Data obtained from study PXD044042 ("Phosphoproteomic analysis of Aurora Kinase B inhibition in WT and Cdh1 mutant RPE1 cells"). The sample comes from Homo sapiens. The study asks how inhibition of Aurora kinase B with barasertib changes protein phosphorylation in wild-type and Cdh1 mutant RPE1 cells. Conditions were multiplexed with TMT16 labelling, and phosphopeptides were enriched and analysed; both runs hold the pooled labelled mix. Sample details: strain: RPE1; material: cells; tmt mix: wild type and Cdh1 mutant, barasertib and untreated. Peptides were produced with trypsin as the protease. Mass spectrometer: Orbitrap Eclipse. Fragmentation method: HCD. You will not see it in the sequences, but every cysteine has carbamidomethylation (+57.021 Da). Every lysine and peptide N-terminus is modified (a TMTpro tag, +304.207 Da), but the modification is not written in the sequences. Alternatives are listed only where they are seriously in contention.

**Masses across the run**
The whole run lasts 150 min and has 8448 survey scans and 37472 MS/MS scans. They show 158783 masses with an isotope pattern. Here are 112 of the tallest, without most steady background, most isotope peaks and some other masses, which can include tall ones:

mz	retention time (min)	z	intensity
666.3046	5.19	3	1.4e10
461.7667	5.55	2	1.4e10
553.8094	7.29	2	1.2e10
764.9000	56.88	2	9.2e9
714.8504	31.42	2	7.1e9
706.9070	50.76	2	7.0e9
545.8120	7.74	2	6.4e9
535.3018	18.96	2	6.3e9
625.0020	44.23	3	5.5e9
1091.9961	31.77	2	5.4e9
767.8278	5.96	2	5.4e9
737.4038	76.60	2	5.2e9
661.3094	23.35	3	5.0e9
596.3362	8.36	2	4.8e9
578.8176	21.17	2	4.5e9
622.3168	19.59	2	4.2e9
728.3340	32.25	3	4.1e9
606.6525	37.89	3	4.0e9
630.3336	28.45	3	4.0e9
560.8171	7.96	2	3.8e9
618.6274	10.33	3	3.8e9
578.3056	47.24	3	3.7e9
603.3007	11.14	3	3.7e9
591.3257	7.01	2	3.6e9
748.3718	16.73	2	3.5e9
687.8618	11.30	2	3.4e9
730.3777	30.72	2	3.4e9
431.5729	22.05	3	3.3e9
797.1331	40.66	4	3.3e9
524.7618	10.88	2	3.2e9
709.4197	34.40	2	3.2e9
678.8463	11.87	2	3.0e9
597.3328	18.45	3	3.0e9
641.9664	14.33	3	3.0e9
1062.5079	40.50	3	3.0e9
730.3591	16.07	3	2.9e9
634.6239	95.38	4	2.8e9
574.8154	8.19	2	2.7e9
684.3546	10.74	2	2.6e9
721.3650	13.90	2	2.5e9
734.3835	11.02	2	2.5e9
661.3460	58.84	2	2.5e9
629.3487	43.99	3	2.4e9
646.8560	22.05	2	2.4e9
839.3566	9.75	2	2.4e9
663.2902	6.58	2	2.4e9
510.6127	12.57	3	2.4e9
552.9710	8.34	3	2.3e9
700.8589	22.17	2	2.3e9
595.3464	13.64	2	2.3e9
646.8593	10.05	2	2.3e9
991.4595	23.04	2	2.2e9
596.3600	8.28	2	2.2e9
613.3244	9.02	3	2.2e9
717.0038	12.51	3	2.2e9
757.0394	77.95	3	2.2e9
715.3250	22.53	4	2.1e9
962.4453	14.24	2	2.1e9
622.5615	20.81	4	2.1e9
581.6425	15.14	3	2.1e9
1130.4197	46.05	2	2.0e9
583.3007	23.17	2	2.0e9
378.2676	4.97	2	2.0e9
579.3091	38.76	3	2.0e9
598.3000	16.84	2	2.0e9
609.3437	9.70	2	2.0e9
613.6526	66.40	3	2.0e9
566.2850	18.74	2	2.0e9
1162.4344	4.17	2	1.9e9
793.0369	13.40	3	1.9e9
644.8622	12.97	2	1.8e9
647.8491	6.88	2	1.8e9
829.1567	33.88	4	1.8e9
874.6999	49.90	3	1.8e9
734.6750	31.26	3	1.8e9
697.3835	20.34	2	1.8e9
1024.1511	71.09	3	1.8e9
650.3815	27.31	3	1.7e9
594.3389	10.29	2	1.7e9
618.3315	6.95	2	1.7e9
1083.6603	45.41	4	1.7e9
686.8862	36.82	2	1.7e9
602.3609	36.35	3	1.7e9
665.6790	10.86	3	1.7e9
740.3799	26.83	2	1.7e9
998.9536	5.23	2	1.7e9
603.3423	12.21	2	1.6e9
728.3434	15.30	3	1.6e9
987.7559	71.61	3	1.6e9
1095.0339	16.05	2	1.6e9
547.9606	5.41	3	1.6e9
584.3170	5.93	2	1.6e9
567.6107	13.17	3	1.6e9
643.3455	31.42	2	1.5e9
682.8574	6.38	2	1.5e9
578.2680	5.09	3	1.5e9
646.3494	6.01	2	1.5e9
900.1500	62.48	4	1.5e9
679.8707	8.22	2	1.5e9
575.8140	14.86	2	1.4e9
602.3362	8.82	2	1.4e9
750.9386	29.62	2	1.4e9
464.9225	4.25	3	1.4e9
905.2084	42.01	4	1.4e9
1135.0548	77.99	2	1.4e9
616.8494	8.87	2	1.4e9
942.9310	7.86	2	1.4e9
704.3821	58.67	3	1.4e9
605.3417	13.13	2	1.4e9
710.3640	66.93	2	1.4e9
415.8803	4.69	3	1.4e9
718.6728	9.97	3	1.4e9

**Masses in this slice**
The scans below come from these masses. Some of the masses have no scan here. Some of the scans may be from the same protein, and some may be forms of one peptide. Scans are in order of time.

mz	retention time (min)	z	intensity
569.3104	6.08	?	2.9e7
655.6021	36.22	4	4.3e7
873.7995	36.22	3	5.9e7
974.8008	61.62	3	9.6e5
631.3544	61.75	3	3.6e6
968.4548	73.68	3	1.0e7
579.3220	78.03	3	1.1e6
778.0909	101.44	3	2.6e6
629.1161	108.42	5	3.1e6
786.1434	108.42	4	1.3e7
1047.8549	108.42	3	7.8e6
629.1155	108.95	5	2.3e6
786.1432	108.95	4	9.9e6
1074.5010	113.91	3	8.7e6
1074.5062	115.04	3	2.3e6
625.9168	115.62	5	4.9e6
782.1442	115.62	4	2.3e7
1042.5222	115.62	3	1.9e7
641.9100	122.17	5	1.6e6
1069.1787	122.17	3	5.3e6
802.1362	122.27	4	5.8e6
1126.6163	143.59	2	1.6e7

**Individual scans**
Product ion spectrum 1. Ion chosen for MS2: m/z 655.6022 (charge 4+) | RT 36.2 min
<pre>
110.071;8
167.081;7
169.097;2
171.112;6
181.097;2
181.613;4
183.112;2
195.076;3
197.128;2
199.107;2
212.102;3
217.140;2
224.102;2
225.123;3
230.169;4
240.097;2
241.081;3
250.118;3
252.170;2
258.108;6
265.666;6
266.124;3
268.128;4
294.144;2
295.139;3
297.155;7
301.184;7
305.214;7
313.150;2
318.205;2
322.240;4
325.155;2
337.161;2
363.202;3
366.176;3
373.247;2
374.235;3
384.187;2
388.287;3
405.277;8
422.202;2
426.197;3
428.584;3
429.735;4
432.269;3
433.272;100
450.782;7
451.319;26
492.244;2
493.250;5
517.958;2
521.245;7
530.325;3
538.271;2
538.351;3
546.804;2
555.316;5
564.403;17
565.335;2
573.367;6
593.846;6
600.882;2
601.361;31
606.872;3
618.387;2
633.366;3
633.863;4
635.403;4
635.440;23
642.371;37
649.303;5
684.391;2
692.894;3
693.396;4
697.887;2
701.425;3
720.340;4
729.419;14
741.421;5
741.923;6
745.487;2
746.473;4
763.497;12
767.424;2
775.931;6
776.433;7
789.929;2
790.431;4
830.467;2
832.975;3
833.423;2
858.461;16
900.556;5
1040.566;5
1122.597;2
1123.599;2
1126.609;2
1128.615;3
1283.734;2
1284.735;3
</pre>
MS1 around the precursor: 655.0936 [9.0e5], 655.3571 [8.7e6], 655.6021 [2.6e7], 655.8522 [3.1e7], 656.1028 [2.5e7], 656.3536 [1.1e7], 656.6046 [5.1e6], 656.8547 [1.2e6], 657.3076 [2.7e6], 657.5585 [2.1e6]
Candidate sequences:
1. QPAQELS[+79.9663]PTPGGTAHQALK [99%]
Explained peaks:
* 110.071 = immonium H
* 169.097 = internal PA
* 171.112 = internal PT-CO
* 181.097 = internal PT-H2O
* 199.107 = internal PT
* 212.102 = internal PGG
* 240.097 = internal QE-H2O
* 258.108 = internal QE
* 266.124 = internal HQ
* 297.155 = internal PAQ
* 305.214 = whole tag
* 313.150 = internal TPGG
* 337.161 = internal AHQ
* 384.187 = internal PGGTA
* 405.277 = a1
* 426.197 = internal PAQE
* 428.584 = y10^3+
* 433.272 = b1
* 450.782 = y5^2+
* 451.319 = y1
* 521.245 = internal PGGTAH
* 530.325 = b2
* 564.403 = y2
* 565.335 = y8^2+
* 573.367 = a3
* 593.846 = y9^2+
* 601.361 = b3
* 633.366 = y10-H2O^2+
* 633.863 = y10-NH3^2+
* 635.440 = y3
* 642.371 = y10^2+
* 692.894 = y11^2+
* 693.396 = y11^2+ 13C
* 701.425 = a4
* 729.419 = b4
* 741.421 = y12^2+
* 741.923 = y12^2+ 13C
* 745.487 = y4-H2O
* 746.473 = y4-NH3
* 763.497 = y4
* 775.931 = y13-H3PO4^2+
* 776.433 = y13-H3PO4^2+ 13C
* 830.467 = a5
* 858.461 = b5
* 900.556 = y5
* 1040.566 = b7-H3PO4
* 1283.734 = y10
* 1284.735 = y10 13C

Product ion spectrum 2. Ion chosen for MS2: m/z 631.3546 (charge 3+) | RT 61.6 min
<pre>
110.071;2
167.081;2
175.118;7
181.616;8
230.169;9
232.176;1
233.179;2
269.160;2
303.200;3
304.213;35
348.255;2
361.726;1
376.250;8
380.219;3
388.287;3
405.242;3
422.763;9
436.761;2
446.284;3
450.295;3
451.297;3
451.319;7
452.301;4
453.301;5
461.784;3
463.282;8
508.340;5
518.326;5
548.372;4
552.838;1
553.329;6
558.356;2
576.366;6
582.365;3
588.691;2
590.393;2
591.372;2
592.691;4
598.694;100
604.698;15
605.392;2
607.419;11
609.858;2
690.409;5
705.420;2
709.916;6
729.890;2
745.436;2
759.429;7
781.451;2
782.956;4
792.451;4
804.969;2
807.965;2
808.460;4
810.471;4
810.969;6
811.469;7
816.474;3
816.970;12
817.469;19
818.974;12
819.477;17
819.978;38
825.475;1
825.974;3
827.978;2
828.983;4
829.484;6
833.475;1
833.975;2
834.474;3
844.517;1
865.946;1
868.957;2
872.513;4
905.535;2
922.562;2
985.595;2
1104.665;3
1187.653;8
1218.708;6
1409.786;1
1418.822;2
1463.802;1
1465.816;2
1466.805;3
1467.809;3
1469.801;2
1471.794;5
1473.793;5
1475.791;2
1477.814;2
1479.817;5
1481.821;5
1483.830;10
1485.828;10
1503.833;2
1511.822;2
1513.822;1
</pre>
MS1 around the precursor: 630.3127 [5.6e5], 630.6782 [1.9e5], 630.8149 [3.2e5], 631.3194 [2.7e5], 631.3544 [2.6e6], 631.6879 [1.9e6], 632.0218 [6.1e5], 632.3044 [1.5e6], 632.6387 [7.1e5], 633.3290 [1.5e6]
Candidate sequences:
1. ASINS[+79.9663]LLSDKR [99%]
Explained peaks:
* 175.118 = y1
* 304.213 = y2^2+
* 348.255 = a1
* 361.726 = y3^2+
* 376.250 = b1
* 405.242 = y4^2+
* 461.784 = y5^2+
* 463.282 = b2
* 518.326 = y6^2+
* 548.372 = a3
* 552.838 = y7-H3PO4^2+
* 558.356 = b3-H2O
* 576.366 = b3
* 590.393 = y2-NH3
* 598.694 = precursor-H3PO4^3+
* 607.419 = y2
* 609.858 = y8-H3PO4^2+
* 690.409 = b4
* 705.420 = y3-NH3
* 709.916 = y10-H3PO4^2+
* 759.429 = b5-H3PO4
* 792.451 = y4-NH3
* 872.513 = b6-H3PO4
* 905.535 = y5-NH3
* 922.562 = y5
* 985.595 = b7-H3PO4
* 1104.665 = y7-H3PO4
* 1187.653 = b9-H3PO4
* 1218.708 = y8-H3PO4
* 1418.822 = y10-H3PO4

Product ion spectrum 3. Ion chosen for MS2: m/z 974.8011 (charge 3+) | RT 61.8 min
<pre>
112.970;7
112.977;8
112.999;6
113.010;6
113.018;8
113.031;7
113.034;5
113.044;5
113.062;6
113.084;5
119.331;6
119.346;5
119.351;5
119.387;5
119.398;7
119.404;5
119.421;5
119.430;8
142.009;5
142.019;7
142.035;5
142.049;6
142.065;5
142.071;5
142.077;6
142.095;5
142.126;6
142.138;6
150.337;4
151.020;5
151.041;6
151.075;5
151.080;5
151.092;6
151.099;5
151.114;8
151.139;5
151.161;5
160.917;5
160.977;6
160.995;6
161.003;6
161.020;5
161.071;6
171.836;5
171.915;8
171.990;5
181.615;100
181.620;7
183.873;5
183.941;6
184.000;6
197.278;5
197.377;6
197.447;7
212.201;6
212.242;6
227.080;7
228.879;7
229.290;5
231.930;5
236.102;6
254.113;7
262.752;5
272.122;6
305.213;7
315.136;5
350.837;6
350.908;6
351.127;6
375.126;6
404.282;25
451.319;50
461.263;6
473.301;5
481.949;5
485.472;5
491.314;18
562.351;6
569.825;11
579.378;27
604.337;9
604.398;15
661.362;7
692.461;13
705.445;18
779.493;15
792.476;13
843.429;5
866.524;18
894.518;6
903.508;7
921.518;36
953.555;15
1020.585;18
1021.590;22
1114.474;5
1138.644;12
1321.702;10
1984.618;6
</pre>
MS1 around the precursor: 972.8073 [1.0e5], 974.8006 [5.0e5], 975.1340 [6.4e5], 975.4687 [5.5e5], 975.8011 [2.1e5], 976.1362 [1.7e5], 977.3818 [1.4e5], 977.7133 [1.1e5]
Candidate sequences:
1. VSITSEVES[+79.9663]TSNS[+79.9663]PSSSSLQK [25%]
2. VSITSEVESTS[+79.9663]NS[+79.9663]PSSSSLQK [20%]
3. VSITSEVEST[+79.9663]SNS[+79.9663]PSSSSLQK [15%]
4. VSITSEVESTSNS[+79.9663]PS[+79.9663]SSSLQK [10%]
Explained peaks for the leading candidate:
* 254.113 = internal PSS-H2O
* 272.122 = internal PSS
* 305.213 = whole tag
* 404.282 = b1
* 451.319 = y1
* 473.301 = b2-H2O
* 491.314 = b2
* 562.351 = y2-NH3
* 579.378 = y2
* 604.398 = b3
* 692.461 = y3
* 705.445 = b4
* 779.493 = y4
* 792.476 = b5
* 866.524 = y5
* 903.508 = b6-H2O
* 921.518 = b6
* 953.555 = y6
* 1020.585 = b7
* 1021.590 = b7 13C

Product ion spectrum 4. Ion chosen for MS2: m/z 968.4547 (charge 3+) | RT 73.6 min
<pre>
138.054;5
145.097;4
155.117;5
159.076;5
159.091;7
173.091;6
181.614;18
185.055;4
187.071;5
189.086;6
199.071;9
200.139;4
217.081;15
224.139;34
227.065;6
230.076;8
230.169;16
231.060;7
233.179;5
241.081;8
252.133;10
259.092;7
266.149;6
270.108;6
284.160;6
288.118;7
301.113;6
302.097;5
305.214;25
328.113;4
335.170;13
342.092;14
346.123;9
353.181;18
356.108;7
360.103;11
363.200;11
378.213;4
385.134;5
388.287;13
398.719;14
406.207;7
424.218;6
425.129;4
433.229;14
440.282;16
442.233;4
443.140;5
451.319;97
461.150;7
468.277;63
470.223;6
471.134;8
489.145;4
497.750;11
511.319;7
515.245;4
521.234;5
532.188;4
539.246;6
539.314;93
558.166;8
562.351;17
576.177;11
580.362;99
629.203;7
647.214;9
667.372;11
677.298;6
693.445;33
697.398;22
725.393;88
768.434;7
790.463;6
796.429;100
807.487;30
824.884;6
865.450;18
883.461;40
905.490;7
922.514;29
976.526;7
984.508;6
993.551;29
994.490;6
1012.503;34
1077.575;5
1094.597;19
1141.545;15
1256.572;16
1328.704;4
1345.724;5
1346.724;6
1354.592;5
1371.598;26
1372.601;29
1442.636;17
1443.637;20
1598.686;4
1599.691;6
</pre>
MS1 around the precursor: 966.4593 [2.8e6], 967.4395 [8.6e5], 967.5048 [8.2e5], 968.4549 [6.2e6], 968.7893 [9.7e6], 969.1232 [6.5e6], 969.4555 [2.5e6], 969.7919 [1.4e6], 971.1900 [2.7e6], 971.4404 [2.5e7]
Candidate sequences:
1. YAWASEEDDASS[+79.9663]LTADNLEK [55%]
2. YAWASEEDDAS[+79.9663]SLTADNLEK [45%]
Explained peaks for the leading candidate:
* 145.097 = internal TA-CO
* 159.076 = internal AS
* 159.091 = immonium W
* 173.091 = internal TA
* 187.071 = internal DA
* 189.086 = internal SE-CO
* 199.071 = internal SE-H2O
* 217.081 = internal SE
* 230.076 = internal DN
* 231.060 = internal DD
* 241.081 = internal EE-H2O
* 259.092 = internal EE
* 270.108 = internal ASE-H2O
* 288.118 = internal ASE
* 301.113 = internal ADN
* 302.097 = internal DDA
* 305.214 = whole tag
* 328.113 = internal SEE-H2O
* 342.092 = internal EDD-H2O
* 346.123 = internal SEE
* 360.103 = internal EDD
* 440.282 = a1
* 451.319 = y1
* 461.150 = internal SEED
* 468.277 = b1
* 489.145 = internal EEDD
* 511.319 = a2
* 539.314 = b2
* 562.351 = y2-H2O
* 580.362 = y2
* 693.445 = y3
* 697.398 = a3
* 725.393 = b3
* 768.434 = a4
* 790.463 = y4-NH3
* 796.429 = b4
* 807.487 = y4
* 865.450 = b5-H2O
* 883.461 = b5
* 905.490 = y5-NH3
* 922.514 = y5
* 976.526 = y6-NH3
* 984.508 = a6
* 993.551 = y6
* 994.490 = b6-H2O
* 1012.503 = b6
* 1077.575 = y7-NH3
* 1094.597 = y7
* 1141.545 = b7
* 1256.572 = b8
* 1371.598 = b9
* 1372.601 = b9 13C
* 1442.636 = b10
* 1443.637 = b10 13C
* 1598.686 = b12-H3PO4
* 1599.691 = b12-H3PO4 13C

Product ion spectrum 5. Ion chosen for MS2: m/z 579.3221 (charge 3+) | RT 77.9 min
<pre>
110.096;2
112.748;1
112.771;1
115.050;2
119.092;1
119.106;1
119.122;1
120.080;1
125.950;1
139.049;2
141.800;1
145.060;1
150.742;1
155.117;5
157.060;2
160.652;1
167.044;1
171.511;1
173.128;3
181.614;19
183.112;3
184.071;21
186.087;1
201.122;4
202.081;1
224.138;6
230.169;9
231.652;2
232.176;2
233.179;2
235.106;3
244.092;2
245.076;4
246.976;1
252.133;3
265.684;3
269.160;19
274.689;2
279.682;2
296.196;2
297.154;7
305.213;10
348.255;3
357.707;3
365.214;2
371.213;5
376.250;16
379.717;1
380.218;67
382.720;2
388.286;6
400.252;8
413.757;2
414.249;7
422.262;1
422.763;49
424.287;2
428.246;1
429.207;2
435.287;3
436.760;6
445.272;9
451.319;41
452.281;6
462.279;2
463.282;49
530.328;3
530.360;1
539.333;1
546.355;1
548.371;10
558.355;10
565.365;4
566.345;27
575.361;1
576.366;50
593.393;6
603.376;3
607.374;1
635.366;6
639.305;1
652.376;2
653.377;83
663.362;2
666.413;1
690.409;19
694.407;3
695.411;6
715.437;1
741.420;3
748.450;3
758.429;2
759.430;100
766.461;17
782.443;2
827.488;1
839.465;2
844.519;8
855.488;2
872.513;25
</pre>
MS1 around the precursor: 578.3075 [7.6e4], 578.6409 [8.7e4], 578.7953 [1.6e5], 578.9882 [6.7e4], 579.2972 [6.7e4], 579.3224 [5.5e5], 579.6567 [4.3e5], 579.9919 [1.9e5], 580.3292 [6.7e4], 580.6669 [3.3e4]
Relative to scan 2, the neutral mass is about 156.10 Da lighter. Recurring here: that scan's b1, b2, b3 and b4. Shifted by that mass: that scan's y2 to 451.319 (y1 here), y5 to 766.461 (y4 here).
Candidate sequences:
1. ASINS[+79.9663]LLSDK [99%]
Explained peaks:
* 173.128 = internal SI-CO
* 183.112 = internal SI-H2O
* 201.122 = internal SI
* 305.213 = whole tag
* 348.255 = a1
* 376.250 = b1
* 435.287 = a2
* 445.272 = b2-H2O
* 451.319 = y1
* 463.282 = b2
* 548.371 = a3
* 558.355 = b3-H2O
* 566.345 = y2
* 576.366 = b3
* 635.366 = y3-H2O
* 653.377 = y3
* 690.409 = b4
* 748.450 = y4-H2O
* 759.430 = b5-H3PO4
* 766.461 = y4
* 872.513 = b6-H3PO4

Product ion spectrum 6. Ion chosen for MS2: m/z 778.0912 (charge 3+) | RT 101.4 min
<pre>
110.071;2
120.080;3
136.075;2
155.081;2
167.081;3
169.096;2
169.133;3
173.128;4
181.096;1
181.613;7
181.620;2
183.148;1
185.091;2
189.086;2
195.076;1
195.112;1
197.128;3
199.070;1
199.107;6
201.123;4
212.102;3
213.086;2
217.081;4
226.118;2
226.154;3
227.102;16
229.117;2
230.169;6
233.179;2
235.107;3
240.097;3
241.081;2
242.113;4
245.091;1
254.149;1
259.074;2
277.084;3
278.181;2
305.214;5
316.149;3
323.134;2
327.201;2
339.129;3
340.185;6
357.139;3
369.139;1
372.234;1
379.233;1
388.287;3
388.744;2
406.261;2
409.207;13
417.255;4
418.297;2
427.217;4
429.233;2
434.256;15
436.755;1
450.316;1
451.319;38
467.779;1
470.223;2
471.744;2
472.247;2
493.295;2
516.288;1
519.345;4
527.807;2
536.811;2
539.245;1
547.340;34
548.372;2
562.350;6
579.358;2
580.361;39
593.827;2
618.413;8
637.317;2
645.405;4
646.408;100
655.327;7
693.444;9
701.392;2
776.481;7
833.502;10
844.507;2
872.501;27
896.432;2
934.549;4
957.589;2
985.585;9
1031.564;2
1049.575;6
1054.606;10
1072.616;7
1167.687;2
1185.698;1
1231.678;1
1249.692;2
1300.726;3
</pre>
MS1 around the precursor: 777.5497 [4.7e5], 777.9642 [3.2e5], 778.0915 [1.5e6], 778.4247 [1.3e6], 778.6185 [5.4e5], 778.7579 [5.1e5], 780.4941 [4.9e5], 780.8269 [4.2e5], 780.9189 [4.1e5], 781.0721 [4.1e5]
Candidate sequences:
1. ELVPELSLDTGT[+79.9663]LEK [99%]
Explained peaks:
* 169.133 = internal VP-CO
* 173.128 = internal LS-CO
* 189.086 = internal DT-CO
* 197.128 = internal VP
* 199.070 = internal DT-H2O
* 199.107 = internal PE-CO
* 201.123 = internal LS
* 217.081 = internal DT
* 227.102 = internal PE
* 229.117 = internal LD
* 305.214 = whole tag
* 316.149 = internal SLD
* 340.185 = internal PEL
* 388.744 = y4-H3PO4^2+
* 406.261 = a1
* 417.255 = y5-H3PO4^2+
* 427.217 = internal PELS
* 429.233 = internal LSLD
* 434.256 = b1
* 451.319 = y1
* 467.779 = y6-H3PO4^2+
* 519.345 = a2
* 547.340 = b2
* 562.350 = y2-H2O
* 580.361 = y2
* 618.413 = a3
* 646.408 = b3
* 655.327 = internal PELSLD
* 693.444 = y3
* 776.481 = y4-H3PO4
* 833.502 = y5-H3PO4
* 844.507 = a5
* 872.501 = b5
* 934.549 = y6-H3PO4
* 957.589 = a6
* 985.585 = b6
* 1049.575 = y7-H3PO4
* 1054.606 = b7-H2O
* 1072.616 = b7
* 1167.687 = b8-H2O
* 1185.698 = b8
* 1249.692 = y9-H3PO4
* 1300.726 = b9

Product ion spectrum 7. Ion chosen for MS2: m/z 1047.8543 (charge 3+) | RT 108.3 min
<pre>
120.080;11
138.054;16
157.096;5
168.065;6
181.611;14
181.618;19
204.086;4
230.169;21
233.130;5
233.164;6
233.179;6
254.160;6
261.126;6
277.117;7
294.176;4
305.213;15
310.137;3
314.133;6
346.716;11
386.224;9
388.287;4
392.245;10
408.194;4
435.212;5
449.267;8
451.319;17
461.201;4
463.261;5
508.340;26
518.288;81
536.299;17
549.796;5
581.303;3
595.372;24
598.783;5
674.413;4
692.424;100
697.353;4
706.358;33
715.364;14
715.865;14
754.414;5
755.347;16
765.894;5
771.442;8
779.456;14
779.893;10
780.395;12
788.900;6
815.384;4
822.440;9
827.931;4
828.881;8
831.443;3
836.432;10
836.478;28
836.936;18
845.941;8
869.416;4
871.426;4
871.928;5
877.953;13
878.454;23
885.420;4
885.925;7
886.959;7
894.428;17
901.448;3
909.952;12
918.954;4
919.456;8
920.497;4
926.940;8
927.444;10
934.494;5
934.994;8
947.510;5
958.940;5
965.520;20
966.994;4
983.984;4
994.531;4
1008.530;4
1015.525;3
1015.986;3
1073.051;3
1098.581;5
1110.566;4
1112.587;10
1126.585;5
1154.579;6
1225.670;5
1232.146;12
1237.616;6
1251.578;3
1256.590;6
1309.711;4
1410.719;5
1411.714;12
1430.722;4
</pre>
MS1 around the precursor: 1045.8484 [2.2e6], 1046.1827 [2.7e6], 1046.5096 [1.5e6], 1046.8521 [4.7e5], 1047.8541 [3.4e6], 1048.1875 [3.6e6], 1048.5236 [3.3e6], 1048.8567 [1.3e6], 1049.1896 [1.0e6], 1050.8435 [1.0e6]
Candidate sequences:
1. SGS[+79.9663]PRPTEPTDFLM[+15.9949]LFEGSPSGK [99%]
Explained peaks:
* 120.080 = immonium F
* 233.130 = internal LM[+15.9949]-CO
* 254.160 = internal PR
* 261.126 = internal LM[+15.9949]
* 277.117 = internal FE
* 305.213 = whole tag
* 314.133 = internal PTD
* 346.716 = y4^2+
* 386.224 = b5-H3PO4^2+
* 392.245 = b1
* 408.194 = internal FLM[+15.9949]
* 435.212 = b5^2+
* 449.267 = b2
* 451.319 = y1
* 461.201 = internal PTDF
* 508.340 = y2
* 518.288 = b3-H3PO4
* 549.796 = b8-H3PO4^2+
* 581.303 = internal PRPTE
* 595.372 = y3
* 598.783 = b8^2+
* 674.413 = y4-H2O
* 692.424 = y4
* 706.358 = b11-H3PO4^2+
* 755.347 = b11^2+
* 771.442 = b5-H3PO4
* 779.456 = y5
* 779.893 = b12-H3PO4^2+
* 780.395 = b12-H3PO4^2+ 13C
* 828.881 = b12^2+
* 836.432 = b13-H3PO4^2+
* 836.478 = y6
* 836.936 = b13-H3PO4^2+ 13C
* 869.416 = b5
* 885.420 = b13^2+
* 885.925 = b13^2+ 13C
* 909.952 = b14-H3PO4^2+
* 947.510 = y7-H2O
* 958.940 = b14^2+
* 965.520 = y7
* 1098.581 = b8-H3PO4
* 1112.587 = y8
* 1225.670 = y9
* 1411.714 = b11-H3PO4

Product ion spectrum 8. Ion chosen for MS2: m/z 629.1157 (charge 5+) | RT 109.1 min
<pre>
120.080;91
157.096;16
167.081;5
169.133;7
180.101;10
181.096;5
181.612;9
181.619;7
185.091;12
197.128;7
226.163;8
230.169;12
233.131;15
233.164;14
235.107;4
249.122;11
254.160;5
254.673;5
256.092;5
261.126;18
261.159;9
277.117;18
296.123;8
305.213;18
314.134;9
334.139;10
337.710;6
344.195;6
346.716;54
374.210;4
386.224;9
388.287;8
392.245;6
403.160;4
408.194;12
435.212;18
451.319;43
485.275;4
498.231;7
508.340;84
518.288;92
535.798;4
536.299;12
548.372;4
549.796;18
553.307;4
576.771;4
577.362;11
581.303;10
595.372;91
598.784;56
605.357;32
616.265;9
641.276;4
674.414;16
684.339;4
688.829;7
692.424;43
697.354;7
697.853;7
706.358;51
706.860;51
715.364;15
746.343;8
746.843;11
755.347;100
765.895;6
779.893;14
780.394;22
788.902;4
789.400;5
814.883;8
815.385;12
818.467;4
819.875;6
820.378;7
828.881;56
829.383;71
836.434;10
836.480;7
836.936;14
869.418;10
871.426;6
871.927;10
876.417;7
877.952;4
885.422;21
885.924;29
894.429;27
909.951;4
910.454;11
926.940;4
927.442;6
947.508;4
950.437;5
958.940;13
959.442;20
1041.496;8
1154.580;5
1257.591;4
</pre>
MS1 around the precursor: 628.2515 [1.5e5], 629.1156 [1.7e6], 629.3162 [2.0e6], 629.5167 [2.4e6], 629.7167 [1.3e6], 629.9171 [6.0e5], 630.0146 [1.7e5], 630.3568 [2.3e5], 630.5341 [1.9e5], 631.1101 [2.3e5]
The same neutral mass as scan 7, in a different charge state. The peaks in common include scan 7's b13^2+, b14^2+, y1, y2, y3, y4, y4^2+ and y6.
Candidate sequences:
1. SGS[+79.9663]PRPTEPTDFLM[+15.9949]LFEGSPSGK [99%]
Explained peaks:
* 120.080 = immonium F
* 157.096 = internal SP-CO
* 167.081 = internal SP-H2O
* 185.091 = internal SP
* 226.163 = y1^2+
* 233.131 = internal LM[+15.9949]-CO
* 233.164 = internal FL-CO
* 249.122 = internal FE-CO
* 254.160 = internal PR
* 254.673 = y2^2+
* 261.126 = internal LM[+15.9949]
* 261.159 = internal FL
* 277.117 = internal FE
* 296.123 = internal PTD-H2O
* 305.213 = whole tag
* 314.134 = internal PTD
* 334.139 = internal FEG
* 337.710 = y4-H2O^2+
* 346.716 = y4^2+
* 374.210 = internal LM[+15.9949]L
* 386.224 = b5-H3PO4^2+
* 392.245 = b1
* 408.194 = internal FLM[+15.9949]
* 435.212 = b5^2+
* 451.319 = y1
* 485.275 = b7-H3PO4^2+
* 508.340 = y2
* 518.288 = b3-H3PO4
* 549.796 = b8-H3PO4^2+
* 577.362 = y3-H2O
* 581.303 = internal PRPTE
* 595.372 = y3
* 598.784 = b8^2+
* 616.265 = b3
* 641.276 = internal PTEPTD
* 674.414 = y4-H2O
* 688.829 = b10-H2O^2+
* 692.424 = y4
* 706.358 = b11-H3PO4^2+
* 706.860 = b11-H3PO4^2+ 13C
* 746.343 = b11-H2O^2+
* 746.843 = b11-H2O^2+ 13C
* 755.347 = b11^2+
* 779.893 = b12-H3PO4^2+
* 780.394 = b12-H3PO4^2+ 13C
* 818.467 = y6-H2O
* 819.875 = b12-H2O^2+
* 820.378 = b12-H2O^2+ 13C
* 828.881 = b12^2+
* 829.383 = b12^2+ 13C
* 836.434 = b13-H3PO4^2+
* 836.480 = y6
* 836.936 = b13-H3PO4^2+ 13C
* 869.418 = b5
* 876.417 = b13-H2O^2+
* 885.422 = b13^2+
* 885.924 = b13^2+ 13C
* 909.951 = b14-H3PO4^2+
* 947.508 = y7-H2O
* 958.940 = b14^2+
* 959.442 = b14^2+ 13C

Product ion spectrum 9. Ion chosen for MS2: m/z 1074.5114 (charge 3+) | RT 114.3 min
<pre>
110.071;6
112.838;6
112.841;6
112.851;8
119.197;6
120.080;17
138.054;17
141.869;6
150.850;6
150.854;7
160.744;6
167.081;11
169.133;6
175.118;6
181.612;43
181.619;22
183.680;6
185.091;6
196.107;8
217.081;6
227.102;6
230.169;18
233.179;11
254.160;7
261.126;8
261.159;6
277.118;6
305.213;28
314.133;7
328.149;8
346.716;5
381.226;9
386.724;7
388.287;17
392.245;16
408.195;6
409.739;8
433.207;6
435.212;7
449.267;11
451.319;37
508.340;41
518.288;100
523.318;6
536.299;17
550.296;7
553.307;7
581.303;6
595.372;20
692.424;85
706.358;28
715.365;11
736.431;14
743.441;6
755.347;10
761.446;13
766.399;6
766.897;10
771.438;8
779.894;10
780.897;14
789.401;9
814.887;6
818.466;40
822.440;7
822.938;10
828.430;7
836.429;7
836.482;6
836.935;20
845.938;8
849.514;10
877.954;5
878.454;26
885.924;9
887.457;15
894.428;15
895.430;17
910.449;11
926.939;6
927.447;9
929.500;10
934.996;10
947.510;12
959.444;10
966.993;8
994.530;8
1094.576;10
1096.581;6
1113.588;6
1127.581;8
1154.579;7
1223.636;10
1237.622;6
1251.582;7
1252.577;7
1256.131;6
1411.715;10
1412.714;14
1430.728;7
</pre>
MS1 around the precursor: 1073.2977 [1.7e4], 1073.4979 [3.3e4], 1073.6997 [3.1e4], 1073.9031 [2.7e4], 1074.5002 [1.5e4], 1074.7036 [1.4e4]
Relative to scan 8, the neutral mass is about 79.97 Da heavier. Shared peaks include scan 8's b1, b5^2+, b11^2+, y1, y2, y3, y4 and y4^2+.
Candidate sequences:
1. SGS[+79.9663]PRPTEPTDFLM[+15.9949]LFEGS[+79.9663]PSGK [85%]
2. SGSPRPTEPT[+79.9663]DFLM[+15.9949]LFEGS[+79.9663]PSGK [10%]
Explained peaks for the leading candidate:
* 120.080 = immonium F
* 167.081 = internal PS-H2O
* 185.091 = internal PS
* 217.081 = internal TD
* 227.102 = internal EP
* 254.160 = internal PR
* 261.126 = internal LM[+15.9949]
* 261.159 = internal FL
* 277.118 = internal FE
* 305.213 = whole tag
* 314.133 = internal PTD
* 328.149 = internal PTE
* 346.716 = y4^2+
* 381.226 = y5-H3PO4^2+
* 392.245 = b1
* 408.195 = internal FLM[+15.9949]
* 409.739 = y6-H3PO4^2+
* 435.212 = b5^2+
* 449.267 = b2
* 451.319 = y1
* 508.340 = y2
* 518.288 = b3-H3PO4
* 581.303 = internal PRPTE
* 595.372 = y3
* 692.424 = y4
* 706.358 = b11-H3PO4^2+
* 755.347 = b11^2+
* 761.446 = y5-H3PO4
* 771.438 = b5-H3PO4
* 779.894 = b12-H3PO4^2+
* 818.466 = y6-H3PO4
* 836.429 = b13-H3PO4^2+
* 947.510 = y7-H3PO4
* 1094.576 = y8-H3PO4
* 1411.715 = b11-H3PO4
* 1412.714 = b11-H3PO4 13C

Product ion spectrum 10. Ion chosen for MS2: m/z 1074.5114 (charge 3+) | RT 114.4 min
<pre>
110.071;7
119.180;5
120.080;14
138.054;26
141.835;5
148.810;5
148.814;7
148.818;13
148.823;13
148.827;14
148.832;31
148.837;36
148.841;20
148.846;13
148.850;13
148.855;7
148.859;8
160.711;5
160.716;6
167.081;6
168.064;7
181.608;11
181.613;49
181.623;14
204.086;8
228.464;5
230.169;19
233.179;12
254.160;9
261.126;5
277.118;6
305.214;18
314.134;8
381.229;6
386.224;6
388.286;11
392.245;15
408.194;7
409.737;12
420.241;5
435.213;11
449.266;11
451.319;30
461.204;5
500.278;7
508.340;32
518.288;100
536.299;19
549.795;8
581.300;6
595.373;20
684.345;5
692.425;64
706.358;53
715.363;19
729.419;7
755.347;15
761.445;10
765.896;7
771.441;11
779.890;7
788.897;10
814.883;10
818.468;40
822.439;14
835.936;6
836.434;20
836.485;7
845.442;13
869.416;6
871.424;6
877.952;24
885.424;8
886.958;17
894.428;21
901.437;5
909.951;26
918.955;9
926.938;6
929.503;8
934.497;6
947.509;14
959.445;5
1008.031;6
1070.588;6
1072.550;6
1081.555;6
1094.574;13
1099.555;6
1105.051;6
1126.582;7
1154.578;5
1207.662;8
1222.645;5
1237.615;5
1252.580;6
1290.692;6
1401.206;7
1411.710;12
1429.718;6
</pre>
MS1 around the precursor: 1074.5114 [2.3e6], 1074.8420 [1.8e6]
Same precursor as scan 9 and at about the same time. The peaks in common include scan 9's b1, b2, b5^2+, b11^2+, y1, y2, y3 and y4.
Candidate sequences:
1. SGS[+79.9663]PRPTEPTDFLM[+15.9949]LFEGS[+79.9663]PSGK [99%]
Explained peaks:
* 120.080 = immonium F
* 254.160 = internal PR
* 261.126 = internal LM[+15.9949]
* 277.118 = internal FE
* 305.214 = whole tag
* 314.134 = internal PTD
* 381.229 = y5-H3PO4^2+
* 386.224 = b5-H3PO4^2+
* 392.245 = b1
* 408.194 = internal FLM[+15.9949]
* 409.737 = y6-H3PO4^2+
* 435.213 = b5^2+
* 449.266 = b2
* 451.319 = y1
* 461.204 = internal PTDF
* 508.340 = y2
* 518.288 = b3-H3PO4
* 549.795 = b8-H3PO4^2+
* 581.300 = internal PRPTE
* 595.373 = y3
* 692.425 = y4
* 706.358 = b11-H3PO4^2+
* 755.347 = b11^2+
* 761.445 = y5-H3PO4
* 771.441 = b5-H3PO4
* 779.890 = b12-H3PO4^2+
* 818.468 = y6-H3PO4
* 836.434 = b13-H3PO4^2+
* 869.416 = b5
* 885.424 = b13^2+
* 909.951 = b14-H3PO4^2+
* 947.509 = y7-H3PO4
* 1094.574 = y8-H3PO4
* 1207.662 = y9-H3PO4
* 1411.710 = b11-H3PO4

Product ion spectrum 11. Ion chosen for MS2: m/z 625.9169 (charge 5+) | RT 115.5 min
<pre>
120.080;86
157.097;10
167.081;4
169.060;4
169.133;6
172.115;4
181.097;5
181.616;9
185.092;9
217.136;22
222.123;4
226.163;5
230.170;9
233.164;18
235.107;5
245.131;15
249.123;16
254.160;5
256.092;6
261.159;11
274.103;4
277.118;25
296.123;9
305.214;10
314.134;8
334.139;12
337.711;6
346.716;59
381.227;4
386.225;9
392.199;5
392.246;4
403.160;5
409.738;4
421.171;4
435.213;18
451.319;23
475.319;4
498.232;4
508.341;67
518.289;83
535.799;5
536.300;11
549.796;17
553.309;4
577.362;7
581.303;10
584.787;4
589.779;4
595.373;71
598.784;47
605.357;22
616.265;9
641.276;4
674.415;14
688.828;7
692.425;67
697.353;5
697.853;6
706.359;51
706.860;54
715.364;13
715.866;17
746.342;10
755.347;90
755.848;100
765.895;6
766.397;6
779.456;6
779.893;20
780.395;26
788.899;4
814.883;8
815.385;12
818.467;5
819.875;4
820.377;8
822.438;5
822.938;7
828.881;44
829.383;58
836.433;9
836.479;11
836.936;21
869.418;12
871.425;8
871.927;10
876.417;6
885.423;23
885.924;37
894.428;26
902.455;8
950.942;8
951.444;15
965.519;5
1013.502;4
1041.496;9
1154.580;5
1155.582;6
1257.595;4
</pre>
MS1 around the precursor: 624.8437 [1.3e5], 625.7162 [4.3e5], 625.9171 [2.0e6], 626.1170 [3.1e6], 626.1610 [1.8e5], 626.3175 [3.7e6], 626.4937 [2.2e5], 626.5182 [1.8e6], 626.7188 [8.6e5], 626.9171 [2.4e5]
Relative to scan 7, the neutral mass is about 15.99 Da lighter. The peaks in common include that scan's y1, y2, y3, y4, y4^2+, y5, y6 and y7. Shifted by that mass, divided by the ion's charge: scan 7's b14^2+ to 950.942.
Candidate sequences:
1. SGS[+79.9663]PRPTEPTDFLMLFEGSPSGK [98%]
Explained peaks:
* 120.080 = immonium F
* 157.097 = internal SP-CO
* 167.081 = internal SP-H2O
* 185.092 = internal SP
* 217.136 = internal LM-CO
* 226.163 = y1^2+
* 233.164 = internal FL-CO
* 245.131 = internal LM
* 249.123 = internal FE-CO
* 254.160 = internal PR
* 256.092 = internal EGS-H2O
* 261.159 = internal FL
* 274.103 = internal EGS
* 277.118 = internal FE
* 296.123 = internal PTD-H2O
* 305.214 = whole tag
* 314.134 = internal PTD
* 334.139 = internal FEG
* 337.711 = y4-H2O^2+
* 346.716 = y4^2+
* 381.227 = y5-H2O^2+
* 386.225 = b5-H3PO4^2+
* 392.199 = internal FLM
* 392.246 = b1
* 409.738 = y6-H2O^2+
* 421.171 = internal FEGS
* 435.213 = b5^2+
* 451.319 = y1
* 508.341 = y2
* 518.289 = b3-H3PO4
* 549.796 = b8-H3PO4^2+
* 577.362 = y3-H2O
* 581.303 = internal PRPTE
* 589.779 = b8-H2O^2+
* 595.373 = y3
* 598.784 = b8^2+
* 616.265 = b3
* 641.276 = internal PTEPTD
* 674.415 = y4-H2O
* 688.828 = b10-H2O^2+
* 692.425 = y4
* 706.359 = b11-H3PO4^2+
* 706.860 = b11-H3PO4^2+ 13C
* 746.342 = b11-H2O^2+
* 755.347 = b11^2+
* 755.848 = b11^2+ 13C
* 779.456 = y5
* 779.893 = b12-H3PO4^2+
* 780.395 = b12-H3PO4^2+ 13C
* 818.467 = y6-H2O
* 819.875 = b12-H2O^2+
* 820.377 = b12-H2O^2+ 13C
* 828.881 = b12^2+
* 829.383 = b12^2+ 13C
* 836.433 = b13-H3PO4^2+
* 836.479 = y6
* 869.418 = b5
* 876.417 = b13-H2O^2+
* 885.423 = b13^2+
* 885.924 = b13^2+ 13C
* 950.942 = b14^2+
* 951.444 = b14^2+ 13C
* 965.519 = y7

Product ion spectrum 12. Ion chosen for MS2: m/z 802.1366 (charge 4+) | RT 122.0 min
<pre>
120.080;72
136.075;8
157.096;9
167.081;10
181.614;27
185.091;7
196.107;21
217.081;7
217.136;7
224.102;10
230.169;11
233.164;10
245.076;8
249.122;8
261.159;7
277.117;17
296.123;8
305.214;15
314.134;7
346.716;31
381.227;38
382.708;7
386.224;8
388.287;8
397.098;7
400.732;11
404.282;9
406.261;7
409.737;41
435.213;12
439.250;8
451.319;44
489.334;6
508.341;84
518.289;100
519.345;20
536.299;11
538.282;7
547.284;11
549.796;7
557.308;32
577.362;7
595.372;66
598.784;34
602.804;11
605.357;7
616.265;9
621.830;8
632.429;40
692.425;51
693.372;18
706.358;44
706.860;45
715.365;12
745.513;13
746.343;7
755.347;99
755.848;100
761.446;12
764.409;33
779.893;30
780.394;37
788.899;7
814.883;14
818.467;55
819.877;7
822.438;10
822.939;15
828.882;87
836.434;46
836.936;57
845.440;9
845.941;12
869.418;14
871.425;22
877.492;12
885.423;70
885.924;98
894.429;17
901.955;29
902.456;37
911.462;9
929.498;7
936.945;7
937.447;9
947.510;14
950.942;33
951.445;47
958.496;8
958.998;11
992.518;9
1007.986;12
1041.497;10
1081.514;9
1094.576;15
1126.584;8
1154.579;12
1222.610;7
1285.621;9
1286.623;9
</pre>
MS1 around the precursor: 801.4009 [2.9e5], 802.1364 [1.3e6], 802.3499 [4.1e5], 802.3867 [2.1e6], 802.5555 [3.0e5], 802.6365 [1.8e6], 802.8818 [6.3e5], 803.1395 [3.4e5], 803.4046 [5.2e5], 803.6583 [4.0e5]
Against scan 11, the neutral mass is about 79.97 Da heavier. Recurring here: that scan's b12^2+, b13^2+, b14^2+, y1, y2, y3, y4 and y4^2+.
Candidate sequences:
1. SGS[+79.9663]PRPTEPTDFLMLFEGS[+79.9663]PSGK [90%]
2. S[+79.9663]GSPRPTEPTDFLMLFEGS[+79.9663]PSGK [10%]
Explained peaks for the leading candidate:
* 120.080 = immonium F
* 157.096 = internal PS-CO
* 167.081 = internal PS-H2O
* 185.091 = internal PS
* 217.081 = internal TD
* 233.164 = internal FL-CO
* 249.122 = internal FE-CO
* 261.159 = internal FL
* 277.117 = internal FE
* 296.123 = internal PTD-H2O
* 305.214 = whole tag
* 314.134 = internal PTD
* 346.716 = y4^2+
* 381.227 = y5-H3PO4^2+
* 386.224 = b5-H3PO4^2+
* 409.737 = y6-H3PO4^2+
* 435.213 = b5^2+
* 451.319 = y1
* 508.341 = y2
* 518.289 = b3-H3PO4
* 549.796 = b8-H3PO4^2+
* 577.362 = y3-H2O
* 595.372 = y3
* 598.784 = b8^2+
* 616.265 = b3
* 692.425 = y4
* 706.358 = b11-H3PO4^2+
* 706.860 = b11-H3PO4^2+ 13C
* 746.343 = b11-H2O^2+
* 755.347 = b11^2+
* 755.848 = b11^2+ 13C
* 761.446 = y5-H3PO4
* 779.893 = b12-H3PO4^2+
* 780.394 = b12-H3PO4^2+ 13C
* 818.467 = y6-H3PO4
* 819.877 = b12-H2O^2+
* 828.882 = b12^2+
* 836.434 = b13-H3PO4^2+
* 836.936 = b13-H3PO4^2+ 13C
* 869.418 = b5
* 885.423 = b13^2+
* 885.924 = b13^2+ 13C
* 901.955 = b14-H3PO4^2+
* 902.456 = b14-H3PO4^2+ 13C
* 947.510 = y7-H3PO4
* 950.942 = b14^2+
* 951.445 = b14^2+ 13C
* 958.496 = b15-H3PO4^2+
* 958.998 = b15-H3PO4^2+ 13C
* 1094.576 = y8-H3PO4
* 1286.623 = y20-H2O^2+

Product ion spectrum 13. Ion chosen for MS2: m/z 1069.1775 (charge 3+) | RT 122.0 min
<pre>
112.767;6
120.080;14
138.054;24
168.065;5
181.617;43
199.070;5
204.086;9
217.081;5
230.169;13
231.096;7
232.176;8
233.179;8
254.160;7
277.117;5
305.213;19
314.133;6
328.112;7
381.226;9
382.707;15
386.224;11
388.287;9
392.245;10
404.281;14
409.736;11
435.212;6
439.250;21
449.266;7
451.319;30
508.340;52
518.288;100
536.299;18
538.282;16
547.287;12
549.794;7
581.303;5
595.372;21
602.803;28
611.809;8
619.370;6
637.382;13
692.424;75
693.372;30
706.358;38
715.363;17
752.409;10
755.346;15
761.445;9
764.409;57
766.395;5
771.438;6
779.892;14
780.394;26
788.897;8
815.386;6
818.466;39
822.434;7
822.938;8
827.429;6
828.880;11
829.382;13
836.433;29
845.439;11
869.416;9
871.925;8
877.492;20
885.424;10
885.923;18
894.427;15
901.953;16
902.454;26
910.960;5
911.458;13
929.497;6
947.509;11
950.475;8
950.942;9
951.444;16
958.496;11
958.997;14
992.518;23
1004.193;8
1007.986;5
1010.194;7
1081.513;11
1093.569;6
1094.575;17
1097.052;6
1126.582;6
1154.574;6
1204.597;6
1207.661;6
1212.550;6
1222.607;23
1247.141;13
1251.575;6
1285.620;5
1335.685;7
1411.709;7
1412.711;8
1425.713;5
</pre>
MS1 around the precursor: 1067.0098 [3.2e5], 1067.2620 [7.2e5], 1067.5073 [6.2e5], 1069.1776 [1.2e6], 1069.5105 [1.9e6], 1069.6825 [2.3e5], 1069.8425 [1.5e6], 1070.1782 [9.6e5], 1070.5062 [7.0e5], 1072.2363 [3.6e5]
Same neutral mass as scan 12, at another charge and at about the same time. The peaks in common include that scan's b11^2+, b12^2+, b13^2+, b14^2+, y1, y2, y3 and y4.
Candidate sequences:
1. SGS[+79.9663]PRPTEPTDFLMLFEGS[+79.9663]PSGK [99%]
Explained peaks:
* 120.080 = immonium F
* 199.070 = internal TD-H2O
* 217.081 = internal TD
* 231.096 = internal TE
* 254.160 = internal PR
* 277.117 = internal FE
* 305.213 = whole tag
* 314.133 = internal PTD
* 381.226 = y5-H3PO4^2+
* 386.224 = b5-H3PO4^2+
* 392.245 = b1
* 409.736 = y6-H3PO4^2+
* 435.212 = b5^2+
* 449.266 = b2
* 451.319 = y1
* 508.340 = y2
* 518.288 = b3-H3PO4
* 549.794 = b8-H3PO4^2+
* 581.303 = internal PRPTE
* 595.372 = y3
* 692.424 = y4
* 706.358 = b11-H3PO4^2+
* 755.346 = b11^2+
* 761.445 = y5-H3PO4
* 771.438 = b5-H3PO4
* 779.892 = b12-H3PO4^2+
* 780.394 = b12-H3PO4^2+ 13C
* 818.466 = y6-H3PO4
* 828.880 = b12^2+
* 829.382 = b12^2+ 13C
* 836.433 = b13-H3PO4^2+
* 869.416 = b5
* 885.424 = b13^2+
* 885.923 = b13^2+ 13C
* 901.953 = b14-H3PO4^2+
* 902.454 = b14-H3PO4^2+ 13C
* 947.509 = y7-H3PO4
* 950.942 = b14^2+
* 951.444 = b14^2+ 13C
* 958.496 = b15-H3PO4^2+
* 958.997 = b15-H3PO4^2+ 13C
* 1094.575 = y8-H3PO4
* 1207.661 = y9-H3PO4
* 1411.709 = b11-H3PO4
* 1412.711 = b11-H3PO4 13C

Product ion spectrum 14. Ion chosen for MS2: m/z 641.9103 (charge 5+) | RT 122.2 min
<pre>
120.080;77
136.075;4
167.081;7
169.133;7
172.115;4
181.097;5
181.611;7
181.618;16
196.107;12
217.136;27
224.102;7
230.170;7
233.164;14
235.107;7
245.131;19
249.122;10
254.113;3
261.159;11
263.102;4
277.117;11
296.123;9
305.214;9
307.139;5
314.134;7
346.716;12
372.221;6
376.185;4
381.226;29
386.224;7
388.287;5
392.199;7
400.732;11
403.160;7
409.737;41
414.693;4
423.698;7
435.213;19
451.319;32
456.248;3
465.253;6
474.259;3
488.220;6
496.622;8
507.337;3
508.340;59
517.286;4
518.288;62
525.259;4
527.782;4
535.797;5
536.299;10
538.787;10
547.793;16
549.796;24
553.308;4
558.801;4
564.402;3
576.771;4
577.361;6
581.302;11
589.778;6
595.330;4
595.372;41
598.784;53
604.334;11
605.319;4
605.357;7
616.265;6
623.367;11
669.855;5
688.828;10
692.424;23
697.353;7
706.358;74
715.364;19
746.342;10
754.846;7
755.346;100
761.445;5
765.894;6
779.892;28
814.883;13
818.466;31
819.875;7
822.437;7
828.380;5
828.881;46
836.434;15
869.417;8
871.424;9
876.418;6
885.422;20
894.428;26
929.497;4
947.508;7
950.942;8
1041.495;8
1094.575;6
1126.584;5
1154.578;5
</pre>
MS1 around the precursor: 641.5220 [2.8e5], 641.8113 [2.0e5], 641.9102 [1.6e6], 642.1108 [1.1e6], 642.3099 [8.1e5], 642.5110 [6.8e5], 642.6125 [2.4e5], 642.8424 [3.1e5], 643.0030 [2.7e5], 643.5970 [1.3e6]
The same neutral mass as scan 12, in a different charge state and at about the same time. Recurring here: scan 12's b12^2+, b13^2+, b14^2+, y1, y2, y3, y4 and y4^2+.
Candidate sequences:
1. SGS[+79.9663]PRPTEPTDFLMLFEGS[+79.9663]PSGK [95%]
Explained peaks:
* 120.080 = immonium F
* 217.136 = internal LM-CO
* 233.164 = internal FL-CO
* 235.107 = internal DF-CO
* 245.131 = internal LM
* 249.122 = internal FE-CO
* 261.159 = internal FL
* 263.102 = internal DF
* 277.117 = internal FE
* 296.123 = internal PTD-H2O
* 305.214 = whole tag
* 314.134 = internal PTD
* 346.716 = y4^2+
* 376.185 = internal DFL
* 381.226 = y5-H3PO4^2+
* 386.224 = b5-H3PO4^2+
* 392.199 = internal FLM
* 409.737 = y6-H3PO4^2+
* 435.213 = b5^2+
* 451.319 = y1
* 474.259 = y7-H3PO4^2+
* 508.340 = y2
* 518.288 = b3-H3PO4
* 525.259 = b7-H2O^2+
* 547.793 = y8-H3PO4^2+
* 549.796 = b8-H3PO4^2+
* 577.361 = y3-H2O
* 581.302 = internal PRPTE
* 589.778 = b8-H2O^2+
* 595.372 = y3
* 598.784 = b8^2+
* 604.334 = y9-H3PO4^2+
* 616.265 = b3
* 669.855 = y10-H3PO4^2+
* 688.828 = b10-H2O^2+
* 692.424 = y4
* 706.358 = b11-H3PO4^2+
* 746.342 = b11-H2O^2+
* 755.346 = b11^2+
* 761.445 = y5-H3PO4
* 779.892 = b12-H3PO4^2+
* 818.466 = y6-H3PO4
* 819.875 = b12-H2O^2+
* 828.881 = b12^2+
* 836.434 = b13-H3PO4^2+
* 869.417 = b5
* 876.418 = b13-H2O^2+
* 885.422 = b13^2+
* 947.508 = y7-H3PO4
* 950.942 = b14^2+
* 1094.575 = y8-H3PO4

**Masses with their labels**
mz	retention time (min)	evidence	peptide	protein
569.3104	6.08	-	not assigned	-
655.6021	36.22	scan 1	QPAQELS[+79.9663]PTPGGTAHQALK	CEP131
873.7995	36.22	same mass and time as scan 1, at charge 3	QPAQELS[+79.9663]PTPGGTAHQALK	CEP131
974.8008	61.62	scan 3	VSITSEVES[+79.9663]TSNS[+79.9663]PSSSSLQK (only a guess)	ATP7A, if the peptide is right
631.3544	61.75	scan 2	ASINS[+79.9663]LLSDKR	ATP7A
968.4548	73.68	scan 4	YAWASEEDDASS[+79.9663]LTADNLEK (site uncertain)	a variant or close relative of CEP131
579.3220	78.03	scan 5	ASINS[+79.9663]LLSDK	ATP7A
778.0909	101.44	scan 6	ELVPELSLDTGT[+79.9663]LEK	ATP7A
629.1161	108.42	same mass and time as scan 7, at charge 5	SGS[+79.9663]PRPTEPTDFLM[+15.9949]LFEGSPSGK	CEP131
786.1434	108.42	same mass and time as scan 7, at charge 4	SGS[+79.9663]PRPTEPTDFLM[+15.9949]LFEGSPSGK	CEP131
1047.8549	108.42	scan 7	SGS[+79.9663]PRPTEPTDFLM[+15.9949]LFEGSPSGK	CEP131
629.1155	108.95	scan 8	SGS[+79.9663]PRPTEPTDFLM[+15.9949]LFEGSPSGK	CEP131
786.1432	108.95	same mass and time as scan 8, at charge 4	SGS[+79.9663]PRPTEPTDFLM[+15.9949]LFEGSPSGK	CEP131
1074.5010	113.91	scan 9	SGS[+79.9663]PRPTEPTDFLM[+15.9949]LFEGS[+79.9663]PSGK (site uncertain)	CEP131
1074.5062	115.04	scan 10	SGS[+79.9663]PRPTEPTDFLM[+15.9949]LFEGS[+79.9663]PSGK	CEP131
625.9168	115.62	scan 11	SGS[+79.9663]PRPTEPTDFLMLFEGSPSGK	CEP131
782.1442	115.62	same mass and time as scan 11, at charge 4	SGS[+79.9663]PRPTEPTDFLMLFEGSPSGK	CEP131
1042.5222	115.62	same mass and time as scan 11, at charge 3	SGS[+79.9663]PRPTEPTDFLMLFEGSPSGK	CEP131
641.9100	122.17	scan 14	SGS[+79.9663]PRPTEPTDFLMLFEGS[+79.9663]PSGK	CEP131
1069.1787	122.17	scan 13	SGS[+79.9663]PRPTEPTDFLMLFEGS[+79.9663]PSGK	CEP131
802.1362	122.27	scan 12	SGS[+79.9663]PRPTEPTDFLMLFEGS[+79.9663]PSGK (site uncertain)	CEP131
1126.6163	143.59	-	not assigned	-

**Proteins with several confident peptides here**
- Scans 1, 4, 7, 8, 9, 10, 11, 12, 13 and 14: 3 peptides of Centrosomal protein of 131 kDa (CEP131, Q9UPN4) or of its close relatives.
- Scans 2, 5 and 6: 3 peptides of Copper-transporting ATPase 1 (ATP7A, Q04656). These scans cover residues 141-155 and 1462-1472 of its 1500 residues. Scan 3 may belong here too.